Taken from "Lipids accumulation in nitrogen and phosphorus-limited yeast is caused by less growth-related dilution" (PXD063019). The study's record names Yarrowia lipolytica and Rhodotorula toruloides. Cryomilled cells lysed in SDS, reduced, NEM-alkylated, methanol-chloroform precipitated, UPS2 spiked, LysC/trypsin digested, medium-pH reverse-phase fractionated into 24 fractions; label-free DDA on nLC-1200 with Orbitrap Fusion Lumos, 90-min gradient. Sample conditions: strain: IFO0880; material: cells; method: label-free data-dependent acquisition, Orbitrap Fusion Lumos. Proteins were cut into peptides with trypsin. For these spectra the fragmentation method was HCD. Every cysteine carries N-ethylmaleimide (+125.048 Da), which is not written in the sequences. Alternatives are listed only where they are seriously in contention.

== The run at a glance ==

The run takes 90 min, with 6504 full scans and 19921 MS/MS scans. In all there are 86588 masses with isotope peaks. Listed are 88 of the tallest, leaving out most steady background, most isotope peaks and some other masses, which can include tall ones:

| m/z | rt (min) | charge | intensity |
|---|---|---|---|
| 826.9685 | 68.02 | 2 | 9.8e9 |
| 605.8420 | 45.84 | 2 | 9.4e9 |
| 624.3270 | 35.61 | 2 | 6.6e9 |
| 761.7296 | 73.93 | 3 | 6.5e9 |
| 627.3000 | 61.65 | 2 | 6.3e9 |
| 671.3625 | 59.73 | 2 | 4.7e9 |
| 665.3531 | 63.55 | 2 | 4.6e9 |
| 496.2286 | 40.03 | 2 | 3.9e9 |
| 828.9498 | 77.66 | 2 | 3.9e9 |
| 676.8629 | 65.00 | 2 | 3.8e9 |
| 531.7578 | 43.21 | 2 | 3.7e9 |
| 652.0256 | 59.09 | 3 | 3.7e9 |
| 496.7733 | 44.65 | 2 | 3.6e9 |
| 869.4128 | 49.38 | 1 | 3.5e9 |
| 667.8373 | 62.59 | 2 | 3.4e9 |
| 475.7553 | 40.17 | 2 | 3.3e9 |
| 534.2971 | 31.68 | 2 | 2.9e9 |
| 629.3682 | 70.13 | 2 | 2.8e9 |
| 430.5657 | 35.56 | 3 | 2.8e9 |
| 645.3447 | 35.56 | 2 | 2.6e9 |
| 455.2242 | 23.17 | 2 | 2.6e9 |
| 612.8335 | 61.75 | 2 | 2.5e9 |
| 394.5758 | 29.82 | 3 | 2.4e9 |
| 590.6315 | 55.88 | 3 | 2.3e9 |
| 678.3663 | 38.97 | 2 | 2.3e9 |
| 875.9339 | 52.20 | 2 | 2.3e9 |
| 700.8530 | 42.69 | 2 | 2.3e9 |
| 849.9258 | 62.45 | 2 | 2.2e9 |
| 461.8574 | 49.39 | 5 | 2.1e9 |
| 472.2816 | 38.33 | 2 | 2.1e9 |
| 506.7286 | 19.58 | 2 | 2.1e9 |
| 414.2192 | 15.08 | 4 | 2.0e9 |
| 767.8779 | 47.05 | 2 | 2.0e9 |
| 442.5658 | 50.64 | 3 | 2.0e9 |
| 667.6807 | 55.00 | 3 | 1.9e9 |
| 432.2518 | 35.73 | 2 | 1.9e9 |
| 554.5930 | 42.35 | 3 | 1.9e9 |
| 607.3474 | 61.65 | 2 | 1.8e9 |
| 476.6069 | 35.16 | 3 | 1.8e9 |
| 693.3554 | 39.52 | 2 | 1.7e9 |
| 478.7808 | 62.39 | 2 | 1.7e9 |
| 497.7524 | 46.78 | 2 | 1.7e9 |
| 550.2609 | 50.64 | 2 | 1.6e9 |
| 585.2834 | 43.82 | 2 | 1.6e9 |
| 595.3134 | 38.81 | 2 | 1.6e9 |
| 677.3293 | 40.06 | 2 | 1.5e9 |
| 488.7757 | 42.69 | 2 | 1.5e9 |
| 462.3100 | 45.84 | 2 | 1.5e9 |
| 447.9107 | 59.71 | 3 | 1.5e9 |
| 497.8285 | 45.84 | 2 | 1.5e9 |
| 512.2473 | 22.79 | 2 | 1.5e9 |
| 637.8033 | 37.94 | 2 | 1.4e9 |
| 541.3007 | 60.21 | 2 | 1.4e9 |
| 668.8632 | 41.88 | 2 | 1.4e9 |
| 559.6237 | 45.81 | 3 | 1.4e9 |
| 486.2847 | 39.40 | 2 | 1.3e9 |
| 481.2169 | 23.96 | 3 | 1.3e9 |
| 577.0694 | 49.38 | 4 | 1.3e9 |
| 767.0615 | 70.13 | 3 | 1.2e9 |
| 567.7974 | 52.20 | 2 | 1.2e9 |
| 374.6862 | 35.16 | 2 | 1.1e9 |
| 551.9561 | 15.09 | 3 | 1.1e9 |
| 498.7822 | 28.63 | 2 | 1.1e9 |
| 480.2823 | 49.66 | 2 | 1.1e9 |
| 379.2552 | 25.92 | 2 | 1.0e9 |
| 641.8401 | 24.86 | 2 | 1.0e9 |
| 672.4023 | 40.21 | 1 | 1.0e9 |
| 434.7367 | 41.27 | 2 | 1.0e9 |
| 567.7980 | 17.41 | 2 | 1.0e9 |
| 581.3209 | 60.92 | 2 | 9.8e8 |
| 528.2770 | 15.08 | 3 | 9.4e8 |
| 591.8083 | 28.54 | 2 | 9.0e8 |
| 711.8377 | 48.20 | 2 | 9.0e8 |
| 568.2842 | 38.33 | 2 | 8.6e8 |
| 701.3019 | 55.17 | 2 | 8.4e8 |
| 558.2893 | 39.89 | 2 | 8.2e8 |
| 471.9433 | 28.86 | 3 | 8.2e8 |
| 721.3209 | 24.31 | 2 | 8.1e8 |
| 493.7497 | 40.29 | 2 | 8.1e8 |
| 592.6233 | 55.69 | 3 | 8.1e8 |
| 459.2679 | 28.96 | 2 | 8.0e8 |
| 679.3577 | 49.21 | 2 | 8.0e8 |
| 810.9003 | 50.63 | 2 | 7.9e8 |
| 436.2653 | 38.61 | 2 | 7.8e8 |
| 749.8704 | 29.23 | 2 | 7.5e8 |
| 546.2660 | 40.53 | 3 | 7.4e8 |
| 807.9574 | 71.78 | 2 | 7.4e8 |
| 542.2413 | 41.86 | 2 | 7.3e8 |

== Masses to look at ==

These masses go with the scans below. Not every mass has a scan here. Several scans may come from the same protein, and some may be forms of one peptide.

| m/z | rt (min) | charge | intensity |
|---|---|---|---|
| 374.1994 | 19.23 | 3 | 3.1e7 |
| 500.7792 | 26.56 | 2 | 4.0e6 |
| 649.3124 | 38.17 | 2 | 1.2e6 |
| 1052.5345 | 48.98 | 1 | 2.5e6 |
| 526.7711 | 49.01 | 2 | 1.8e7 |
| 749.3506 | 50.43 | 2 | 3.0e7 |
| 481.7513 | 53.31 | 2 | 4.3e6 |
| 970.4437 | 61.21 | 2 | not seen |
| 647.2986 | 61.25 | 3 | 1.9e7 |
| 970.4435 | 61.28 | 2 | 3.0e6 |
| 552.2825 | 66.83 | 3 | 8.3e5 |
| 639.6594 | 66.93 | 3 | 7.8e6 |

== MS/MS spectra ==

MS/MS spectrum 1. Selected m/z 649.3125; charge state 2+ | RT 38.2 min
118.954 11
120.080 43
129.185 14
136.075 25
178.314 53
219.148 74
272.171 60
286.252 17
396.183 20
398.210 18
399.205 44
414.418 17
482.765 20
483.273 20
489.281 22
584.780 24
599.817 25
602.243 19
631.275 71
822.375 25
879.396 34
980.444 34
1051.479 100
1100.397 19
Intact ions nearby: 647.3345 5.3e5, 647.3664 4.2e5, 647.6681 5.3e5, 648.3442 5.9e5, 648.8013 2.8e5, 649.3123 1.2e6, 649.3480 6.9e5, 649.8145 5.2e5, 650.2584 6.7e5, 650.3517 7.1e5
Ions assigned:
- y4, 489.281
- y7 +SMD, 822.375
- y8 +G, 879.396
- y9 +T, 980.444
- y10 +A, 1051.479
- a2, 219.148
- immonium F, 120.080
Hits:
  FVATGSMDNTVR (0.90)
Source protein: a variant or close relative of WD40-repeat-containing domain protein (AAT19DRAFT_10239, A0A2T0A070)

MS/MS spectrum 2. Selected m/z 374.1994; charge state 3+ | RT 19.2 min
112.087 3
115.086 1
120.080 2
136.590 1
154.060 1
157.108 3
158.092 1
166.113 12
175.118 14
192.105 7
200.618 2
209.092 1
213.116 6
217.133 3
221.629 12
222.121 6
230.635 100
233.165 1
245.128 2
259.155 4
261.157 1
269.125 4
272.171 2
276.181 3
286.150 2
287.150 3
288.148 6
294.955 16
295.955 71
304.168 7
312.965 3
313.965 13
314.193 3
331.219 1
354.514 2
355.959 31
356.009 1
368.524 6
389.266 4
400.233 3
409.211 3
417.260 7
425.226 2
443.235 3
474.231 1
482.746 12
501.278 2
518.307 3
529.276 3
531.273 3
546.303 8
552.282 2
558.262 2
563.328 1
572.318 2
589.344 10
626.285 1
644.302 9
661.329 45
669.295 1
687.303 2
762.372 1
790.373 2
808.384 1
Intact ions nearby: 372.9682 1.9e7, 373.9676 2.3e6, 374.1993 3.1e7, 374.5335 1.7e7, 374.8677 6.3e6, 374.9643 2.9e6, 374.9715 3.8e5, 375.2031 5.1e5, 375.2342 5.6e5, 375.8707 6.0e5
Ions assigned:
- y1 +R, 175.118
- y2 +R, 331.219
- y2 2+, 166.113
- y3 2+ +E, 230.635
- y4 2+ +D, 288.148
- y6 2+ +LE, 409.211
- y7 2+ +F, 482.746
- b3 +RFL, 417.260
- b4 +E, 546.303
- b5 +D, 661.329
- b6 +E, 790.373
- y1-H2O, 157.108
- y1-NH3, 158.092
- y2-NH3, 314.193
- y3-NH3, 443.235
- y3-H2O 2+, 221.629
- y3-NH3 2+, 222.121
- y4-NH3, 558.262
- y5-NH3, 687.303
- y7-NH3 2+, 474.231
- b2-NH3, 287.150
- b3-NH3, 400.233
- b3-NH3 2+, 200.618
- b4-NH3, 529.276
- b5-NH3, 644.302
- a2, 276.181
- a3, 389.266
- a4, 518.307
- a6, 762.372
- p-NH3 3+, 368.524
- internal FL-CO, 233.165
- internal FL, 261.157
- internal ER, 286.150
- immonium R-NH3, 112.087
- immonium F, 120.080
Hits:
  RFLEDERR (0.99)
Source protein: Vacuolar sorting protein Vps3844 C-terminal domain-containing protein (FGENESH: predicted gene_2.9, A0A0K3C5L4)

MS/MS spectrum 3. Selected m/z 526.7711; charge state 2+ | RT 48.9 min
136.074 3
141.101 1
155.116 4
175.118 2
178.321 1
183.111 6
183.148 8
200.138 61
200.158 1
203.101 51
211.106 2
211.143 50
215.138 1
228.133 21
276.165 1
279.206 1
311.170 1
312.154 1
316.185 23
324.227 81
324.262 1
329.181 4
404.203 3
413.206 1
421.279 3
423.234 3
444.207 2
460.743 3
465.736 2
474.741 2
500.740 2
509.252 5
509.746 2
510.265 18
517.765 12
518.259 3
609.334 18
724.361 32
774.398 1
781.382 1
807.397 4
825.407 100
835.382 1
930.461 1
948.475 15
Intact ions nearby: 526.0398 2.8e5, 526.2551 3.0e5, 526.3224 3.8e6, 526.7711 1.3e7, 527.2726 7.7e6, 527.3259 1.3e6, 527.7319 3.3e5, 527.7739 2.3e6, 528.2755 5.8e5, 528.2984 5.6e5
Ions assigned:
- y1 +R, 175.118
- y2 +T, 276.165
- y3 +F, 423.234
- y4 +S, 510.265
- y5 +V, 609.334
- y6 +D, 724.361
- y7 +T, 825.407
- y7 2+, 413.206
- b2 +NL, 228.133
- b3 +T, 329.181
- b4 +D, 444.207
- y7-H2O, 807.397
- y7-H2O 2+, 404.203
- y8-H2O 2+, 460.743
- b2-NH3, 211.106
- b3-H2O, 311.170
- b3-NH3, 312.154
- a2, 200.138
- p-H2O 2+, 517.765
- p-NH3 2+, 518.259
- internal LT, 215.138
Hits:
  NLTDVSFTR (0.99)
Source protein: Prokaryotic-type class I peptide chain release factors domain-containing protein (FGENESH: predicted gene_3.249, A0A0K3CBC7)

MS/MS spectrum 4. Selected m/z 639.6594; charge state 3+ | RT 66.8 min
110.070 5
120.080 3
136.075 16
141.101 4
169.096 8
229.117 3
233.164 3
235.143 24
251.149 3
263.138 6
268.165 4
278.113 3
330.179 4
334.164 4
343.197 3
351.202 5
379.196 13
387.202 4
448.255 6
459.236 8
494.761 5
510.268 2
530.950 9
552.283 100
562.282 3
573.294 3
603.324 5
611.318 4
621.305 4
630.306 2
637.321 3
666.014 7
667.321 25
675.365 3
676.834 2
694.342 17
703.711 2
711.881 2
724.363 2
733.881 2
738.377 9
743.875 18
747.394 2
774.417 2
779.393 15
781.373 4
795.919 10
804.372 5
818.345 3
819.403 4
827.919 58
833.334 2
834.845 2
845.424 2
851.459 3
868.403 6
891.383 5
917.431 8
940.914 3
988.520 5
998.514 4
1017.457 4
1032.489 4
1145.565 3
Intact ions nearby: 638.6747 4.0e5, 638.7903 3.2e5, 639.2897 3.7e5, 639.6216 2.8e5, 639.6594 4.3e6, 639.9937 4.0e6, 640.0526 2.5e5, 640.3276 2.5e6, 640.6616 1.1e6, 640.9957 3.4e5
Ions assigned:
- y5, 667.321
- y5 2+, 334.164
- y6 +H, 804.372
- y7 2+ +L, 459.236
- y8 +D, 1032.489
- y9 +I, 1145.565
- y9 2+, 573.294
- y10 2+ +Q, 637.321
- y11 2+ +N, 694.342
- y12 2+ +V, 743.875
- y13 2+ +A, 779.393
- y14 2+ +P, 827.919
- y14 3+, 552.283
- b2 +YV, 263.138
- y5-CH4SO, 603.324
- y12-CH4SO 2+, 711.881
- y13-CH4SO 2+, 747.394
- y14-CH4SO 2+, 795.919
- y14-NH3 2+, 819.403
- a2, 235.143
- internal PA-CO, 141.101
- internal PA, 169.096
- internal ID, 229.117
- internal LH, 251.149
- internal VPA, 268.165
- internal PAVNQ, 510.268
- immonium H, 110.070
- immonium F, 120.080
- immonium Y, 136.075
Hits:
  YVPAVNQIDLHPFM[+15.9949]TR (0.99)
Source protein: NADP-dependent oxidoreductase domain-containing protein (AAT19DRAFT_14213, A0A2T0AB09)

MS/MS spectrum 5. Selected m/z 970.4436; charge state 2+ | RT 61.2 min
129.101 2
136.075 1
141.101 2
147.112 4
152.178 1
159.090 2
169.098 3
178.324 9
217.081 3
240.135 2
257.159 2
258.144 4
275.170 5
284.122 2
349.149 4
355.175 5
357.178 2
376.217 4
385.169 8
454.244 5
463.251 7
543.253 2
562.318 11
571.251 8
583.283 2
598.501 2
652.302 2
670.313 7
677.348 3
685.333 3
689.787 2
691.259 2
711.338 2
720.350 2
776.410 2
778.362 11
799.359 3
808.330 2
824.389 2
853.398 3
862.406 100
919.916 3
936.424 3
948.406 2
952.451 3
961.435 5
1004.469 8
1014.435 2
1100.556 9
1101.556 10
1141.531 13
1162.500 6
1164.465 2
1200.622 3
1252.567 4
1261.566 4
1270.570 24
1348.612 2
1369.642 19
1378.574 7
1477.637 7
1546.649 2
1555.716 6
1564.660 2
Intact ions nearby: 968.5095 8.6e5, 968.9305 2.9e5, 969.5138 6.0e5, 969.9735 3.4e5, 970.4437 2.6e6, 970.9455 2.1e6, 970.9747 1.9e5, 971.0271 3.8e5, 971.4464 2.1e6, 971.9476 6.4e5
Ions assigned:
- y1 +K, 147.112
- y2 +Q, 275.170
- y3 +T, 376.217
- y4 +S, 463.251
- y5 +V, 562.318
- y6 +D, 677.348
- y7 +V, 776.410
- y8 +C, 1004.469
- y9 +H, 1141.531
- y10 +E, 1270.570
- y11 +V, 1369.642
- y11 2+, 685.333
- y12 +W, 1555.716
- y12 2+, 778.362
- y14 2+ +PA, 862.406
- y15 2+ +D, 919.916
- b2 +TD, 217.081
- b4 +PA, 385.169
- b5 +W, 571.251
- b6 +V, 670.313
- b7 +E, 799.359
- b8 +H, 936.424
- b9 +C, 1164.465
- b11 +VD, 1378.574
- b11 2+, 689.787
- b12 +V, 1477.637
- b13 +S, 1564.660
- y1-H2O, 129.101
- y2-H2O, 257.159
- y2-NH3, 258.144
- y10-H2O, 1252.567
- y14-H2O 2+, 853.398
- b6-H2O, 652.302
- b13-H2O, 1546.649
- a4, 357.178
- a5, 543.253
- p-H2O 2+, 961.435
- internal PA-CO, 141.101
- internal PA, 169.098
- internal DPA, 284.122
- internal PAW, 355.175
- internal PAWV, 454.244
- internal PAWVE, 583.283
- immonium W, 159.090
Hits:
  TDPAWVEHCVDVSTQK (0.99)
Source protein: NADP-dependent oxidoreductase domain-containing protein (AAT19DRAFT_14213, A0A2T0AB09)

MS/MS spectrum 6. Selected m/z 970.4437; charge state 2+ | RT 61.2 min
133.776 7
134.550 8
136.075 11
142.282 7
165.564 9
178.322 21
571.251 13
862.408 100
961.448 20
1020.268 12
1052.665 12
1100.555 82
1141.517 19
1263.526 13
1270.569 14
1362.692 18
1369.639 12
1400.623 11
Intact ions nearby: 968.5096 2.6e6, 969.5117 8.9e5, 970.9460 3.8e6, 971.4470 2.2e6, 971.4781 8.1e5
The same precursor as scan 5 and at about the same time. Shared peaks include scan 5's b5, y9, y10, y11 and y14 2+.
Ions assigned:
- y9, 1141.517
- y10 +E, 1270.569
- y11 +V, 1369.639
- y14 2+ +PAW, 862.408
- b5, 571.251
- p-H2O 2+, 961.448
Hits:
  TDPAWVEHCVDVSTQK (0.90)
Source protein: NADP-dependent oxidoreductase domain-containing protein (AAT19DRAFT_14213, A0A2T0AB09)

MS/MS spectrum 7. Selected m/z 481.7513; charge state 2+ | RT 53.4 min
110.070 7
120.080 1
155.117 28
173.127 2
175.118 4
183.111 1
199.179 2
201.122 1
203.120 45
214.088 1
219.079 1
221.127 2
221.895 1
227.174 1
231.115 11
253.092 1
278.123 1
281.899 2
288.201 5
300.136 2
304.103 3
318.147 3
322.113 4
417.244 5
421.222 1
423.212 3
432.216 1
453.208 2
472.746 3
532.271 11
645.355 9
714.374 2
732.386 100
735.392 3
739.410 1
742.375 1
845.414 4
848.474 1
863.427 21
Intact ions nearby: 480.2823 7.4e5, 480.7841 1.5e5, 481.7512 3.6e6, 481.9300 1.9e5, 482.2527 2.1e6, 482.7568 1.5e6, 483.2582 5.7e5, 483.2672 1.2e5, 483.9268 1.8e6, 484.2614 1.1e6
Ions assigned:
- y1 +R, 175.118
- y2 +L, 288.201
- y3 +E, 417.244
- y4 +D, 532.271
- y5 +L, 645.355
- y6 +S, 732.386
- y7 +M, 863.427
- y7 2+, 432.216
- b2 +VM, 231.115
- b3 +S, 318.147
- y6-H2O, 714.374
- y7-H2O, 845.414
- y7-H2O 2+, 423.212
- b3-H2O, 300.136
- a2, 203.120
- p-H2O 2+, 472.746
- internal SL-CO, 173.127
- internal SL-H2O, 183.111
- internal SL, 201.122
- internal MS, 219.079
Hits:
  VMSLDELR (0.99)
Source protein: Dipeptidyl aminopeptidase (FGENESH: predicted gene_9.36, A0A0K3CGM0)

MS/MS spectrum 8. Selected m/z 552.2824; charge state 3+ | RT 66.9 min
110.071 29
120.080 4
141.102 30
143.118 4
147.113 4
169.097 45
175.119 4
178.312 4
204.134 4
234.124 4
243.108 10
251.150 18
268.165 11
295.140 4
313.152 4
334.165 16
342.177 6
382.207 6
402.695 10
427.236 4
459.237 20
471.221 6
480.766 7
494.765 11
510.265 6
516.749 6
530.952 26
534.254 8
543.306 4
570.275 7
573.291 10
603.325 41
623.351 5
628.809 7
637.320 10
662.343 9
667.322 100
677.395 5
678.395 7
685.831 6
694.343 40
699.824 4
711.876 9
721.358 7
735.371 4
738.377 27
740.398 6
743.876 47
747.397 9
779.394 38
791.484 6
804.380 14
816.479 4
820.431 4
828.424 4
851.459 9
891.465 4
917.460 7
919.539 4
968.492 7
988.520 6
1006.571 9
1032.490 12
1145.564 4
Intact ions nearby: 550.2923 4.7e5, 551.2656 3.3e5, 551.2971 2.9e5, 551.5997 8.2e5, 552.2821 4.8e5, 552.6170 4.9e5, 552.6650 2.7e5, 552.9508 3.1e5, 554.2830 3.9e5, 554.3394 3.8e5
Against scan 4, this peptide measures about 262.13 Da lighter. The peaks in common include scan 4's y6, y7 2+, y8, y9 2+, y10 2+, y11 2+, y12 2+ and y13 2+.
Ions assigned:
- y1 +R, 175.119
- y4 +FM[+15.9949]T, 570.275
- y5 +P, 667.322
- y5 2+, 334.165
- y6 +H, 804.380
- y6 2+, 402.695
- y7 +L, 917.460
- y7 2+, 459.237
- y8 +D, 1032.490
- y8 2+, 516.749
- y9 2+ +I, 573.291
- y10 2+ +Q, 637.320
- y11 2+ +N, 694.343
- y12 2+ +V, 743.876
- y13 2+ +A, 779.394
- b2 +PA, 169.097
- b3 +V, 268.165
- b4 +N, 382.207
- b5 +Q, 510.265
- b6 +I, 623.351
- b7 +D, 738.377
- b8 +L, 851.459
- b9 +H, 988.520
- b9 2+, 494.765
- y5-CH4SO, 603.325
- y7-CH4SO 2+, 427.236
- y8-CH4SO, 968.492
- y10-NH3 2+, 628.809
- y11-CH4SO 2+, 662.343
- y11-NH3 2+, 685.831
- y12-CH4SO 2+, 711.876
- y13-CH4SO 2+, 747.397
- a2, 141.102
- p-CH4SO 3+, 530.952
- internal NQ, 243.108
- internal LH, 251.150
- internal VNQ, 342.177
- internal NQID, 471.221
- immonium H, 110.071
- immonium F, 120.080
Hits:
  PAVNQIDLHPFM[+15.9949]TR (0.99)
Source protein: NADP-dependent oxidoreductase domain-containing protein (AAT19DRAFT_14213, A0A2T0AB09)

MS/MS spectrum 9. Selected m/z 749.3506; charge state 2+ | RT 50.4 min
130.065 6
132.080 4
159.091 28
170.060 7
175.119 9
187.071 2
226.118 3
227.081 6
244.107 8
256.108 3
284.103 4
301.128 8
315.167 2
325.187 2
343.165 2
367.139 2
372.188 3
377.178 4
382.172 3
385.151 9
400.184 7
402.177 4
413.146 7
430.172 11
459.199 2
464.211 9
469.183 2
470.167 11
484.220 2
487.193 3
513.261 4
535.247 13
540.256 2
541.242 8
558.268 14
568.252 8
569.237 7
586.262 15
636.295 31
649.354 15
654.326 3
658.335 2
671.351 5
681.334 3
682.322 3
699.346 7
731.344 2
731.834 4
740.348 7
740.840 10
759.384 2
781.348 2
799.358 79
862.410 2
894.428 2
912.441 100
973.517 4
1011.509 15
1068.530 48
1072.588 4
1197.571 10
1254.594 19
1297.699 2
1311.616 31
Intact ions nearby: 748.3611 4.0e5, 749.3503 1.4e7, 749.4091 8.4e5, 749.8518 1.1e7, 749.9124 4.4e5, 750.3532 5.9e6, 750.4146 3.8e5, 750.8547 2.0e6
Ions assigned:
- y1 +R, 175.119
- y3 +SD, 377.178
- y4 +S, 464.211
- y5 +A, 535.247
- y6 +T, 636.295
- y7 +Y, 799.358
- y7 2+, 400.184
- y8 +I, 912.441
- y9 +V, 1011.509
- y10 +G, 1068.530
- y11 +E, 1197.571
- y12 +G, 1254.594
- y13 +G, 1311.616
- b2 +WG, 244.107
- b3 +G, 301.128
- b4 +E, 430.172
- b5 +G, 487.193
- b6 +V, 586.262
- b7 +I, 699.346
- b8 +Y, 862.410
- y7-H2O, 781.348
- y8-H2O, 894.428
- b5-H2O, 469.183
- b6-H2O, 568.252
- b7-H2O, 681.334
- a4, 402.177
- a5, 459.199
- a6, 558.268
- a7, 671.351
- p-H2O 2+, 740.348
- p-NH3 2+, 740.840
- internal GE, 187.071
- immonium W, 159.091
Hits:
  WGGEGVIYTASSDR (0.99)
Source protein: WD40-repeat-containing domain protein (AAT19DRAFT_10239, A0A2T0A070)

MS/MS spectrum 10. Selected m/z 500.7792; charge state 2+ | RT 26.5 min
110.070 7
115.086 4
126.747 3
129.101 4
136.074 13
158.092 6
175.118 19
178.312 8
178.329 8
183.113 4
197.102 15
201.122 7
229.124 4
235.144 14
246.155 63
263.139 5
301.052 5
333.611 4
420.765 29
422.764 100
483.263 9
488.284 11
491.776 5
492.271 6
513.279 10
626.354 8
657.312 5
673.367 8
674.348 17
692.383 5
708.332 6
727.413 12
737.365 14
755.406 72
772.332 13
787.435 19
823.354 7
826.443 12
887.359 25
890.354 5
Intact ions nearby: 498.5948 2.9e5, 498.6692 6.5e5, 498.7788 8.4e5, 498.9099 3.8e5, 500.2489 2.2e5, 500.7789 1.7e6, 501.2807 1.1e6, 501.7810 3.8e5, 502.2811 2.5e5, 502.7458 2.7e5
Ions assigned:
- y1 +R, 175.118
- y2 +A, 246.155
- y4 +LE, 488.284
- y6 +GE, 674.348
- y7 +L, 787.435
- b5, 513.279
- b7 +LE, 755.406
- b8 +A, 826.443
- y1-NH3, 158.092
- b2-NH3, 197.102
- a7, 727.413
- p-H2O 2+, 491.776
- p-NH3 2+, 492.271
Hits:
  GRLGELEAR (0.95)
Source protein: Dipeptidyl aminopeptidase (FGENESH: predicted gene_9.36, A0A0K3CGM0)

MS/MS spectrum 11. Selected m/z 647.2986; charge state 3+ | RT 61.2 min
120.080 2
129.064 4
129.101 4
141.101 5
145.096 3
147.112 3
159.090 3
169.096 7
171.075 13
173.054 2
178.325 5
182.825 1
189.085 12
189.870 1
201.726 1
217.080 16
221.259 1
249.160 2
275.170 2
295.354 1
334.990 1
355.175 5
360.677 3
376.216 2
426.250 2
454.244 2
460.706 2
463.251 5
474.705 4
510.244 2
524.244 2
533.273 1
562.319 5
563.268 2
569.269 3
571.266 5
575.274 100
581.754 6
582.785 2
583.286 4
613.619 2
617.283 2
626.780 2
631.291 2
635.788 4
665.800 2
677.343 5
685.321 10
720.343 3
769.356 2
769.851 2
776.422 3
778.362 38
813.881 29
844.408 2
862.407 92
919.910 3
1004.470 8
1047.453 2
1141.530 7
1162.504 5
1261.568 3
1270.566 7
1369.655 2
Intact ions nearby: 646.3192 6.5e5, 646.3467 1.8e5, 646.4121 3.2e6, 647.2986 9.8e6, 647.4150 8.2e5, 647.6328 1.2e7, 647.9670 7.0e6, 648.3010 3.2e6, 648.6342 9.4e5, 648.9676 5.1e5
Same neutral mass as scan 6, at another charge and at about the same time. Shared peaks include scan 6's y9, y10, y11 and y14 2+.
Ions assigned:
- y1 +K, 147.112
- y2 +Q, 275.170
- y3 +T, 376.216
- y4 +S, 463.251
- y5 +V, 562.319
- y6 +D, 677.343
- y7 +V, 776.422
- y8 +C, 1004.470
- y9 +H, 1141.530
- y9 2+, 571.266
- y10 +E, 1270.566
- y10 2+, 635.788
- y11 +V, 1369.655
- y11 2+, 685.321
- y12 2+ +W, 778.362
- y13 2+ +A, 813.881
- y14 2+ +P, 862.407
- y14 3+, 575.274
- y15 2+ +D, 919.910
- y15 3+, 613.619
- b2 +TD, 217.080
- y1-H2O, 129.101
- y10-H2O 2+, 626.780
- y12-H2O 2+, 769.356
- y12-NH3 2+, 769.851
- a2, 189.085
- internal PA-CO, 141.101
- internal PA, 169.096
- internal PAW, 355.175
- internal PAWV, 454.244
- internal PAWVE, 583.286
- internal PAWVEH, 720.343
- immonium W, 159.090
Hits:
  TDPAWVEHCVDVSTQK (0.99)
Source protein: NADP-dependent oxidoreductase domain-containing protein (AAT19DRAFT_14213, A0A2T0AB09)

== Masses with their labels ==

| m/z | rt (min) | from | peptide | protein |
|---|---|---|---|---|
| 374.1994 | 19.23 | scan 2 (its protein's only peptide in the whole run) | RFLEDERR | Vacuolar sorting protein Vps3844 C-terminal domain-containing protein (A0A0K3C5L4) (rests on one peptide) |
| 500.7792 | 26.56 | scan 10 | GRLGELEAR | Dipeptidyl aminopeptidase (A0A0K3CGM0) |
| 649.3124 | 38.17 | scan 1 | FVATGSMDNTVR | a variant or close relative of WD40-repeat-containing domain protein (A0A2T0A070) |
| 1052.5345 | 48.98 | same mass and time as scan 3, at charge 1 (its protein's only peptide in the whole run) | NLTDVSFTR | Prokaryotic-type class I peptide chain release factors domain-containing protein (A0A0K3CBC7) (rests on one peptide) |
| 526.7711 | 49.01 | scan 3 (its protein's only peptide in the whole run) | NLTDVSFTR | Prokaryotic-type class I peptide chain release factors domain-containing protein (A0A0K3CBC7) (rests on one peptide) |
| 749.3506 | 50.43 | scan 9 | WGGEGVIYTASSDR | WD40-repeat-containing domain protein (A0A2T0A070) |
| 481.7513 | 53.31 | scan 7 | VMSLDELR | Dipeptidyl aminopeptidase (A0A0K3CGM0) |
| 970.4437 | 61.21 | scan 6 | TDPAWVEHCVDVSTQK | NADP-dependent oxidoreductase domain-containing protein (A0A2T0AB09) |
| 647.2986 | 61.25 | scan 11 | TDPAWVEHCVDVSTQK | NADP-dependent oxidoreductase domain-containing protein (A0A2T0AB09) |
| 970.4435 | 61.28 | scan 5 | TDPAWVEHCVDVSTQK | NADP-dependent oxidoreductase domain-containing protein (A0A2T0AB09) |
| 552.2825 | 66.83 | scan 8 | PAVNQIDLHPFM[+15.9949]TR | NADP-dependent oxidoreductase domain-containing protein (A0A2T0AB09) |
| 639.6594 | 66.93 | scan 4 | YVPAVNQIDLHPFM[+15.9949]TR | NADP-dependent oxidoreductase domain-containing protein (A0A2T0AB09) |

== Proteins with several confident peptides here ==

- Scans 1 and 9: 2 peptides of WD40-repeat-containing domain protein (AAT19DRAFT_10239, A0A2T0A070) or of its close relatives.
- Scans 4, 5, 6, 8 and 11: 3 peptides of NADP-dependent oxidoreductase domain-containing protein (AAT19DRAFT_14213, A0A2T0AB09). These scans cover residues 118-133 and 192-207 of its 310 residues.
- Scans 7 and 10: 2 peptides of Dipeptidyl aminopeptidase (FGENESH: predicted gene_9.36, A0A0K3CGM0). These scans cover residues 165-172 and 801-809 of its 1002 residues.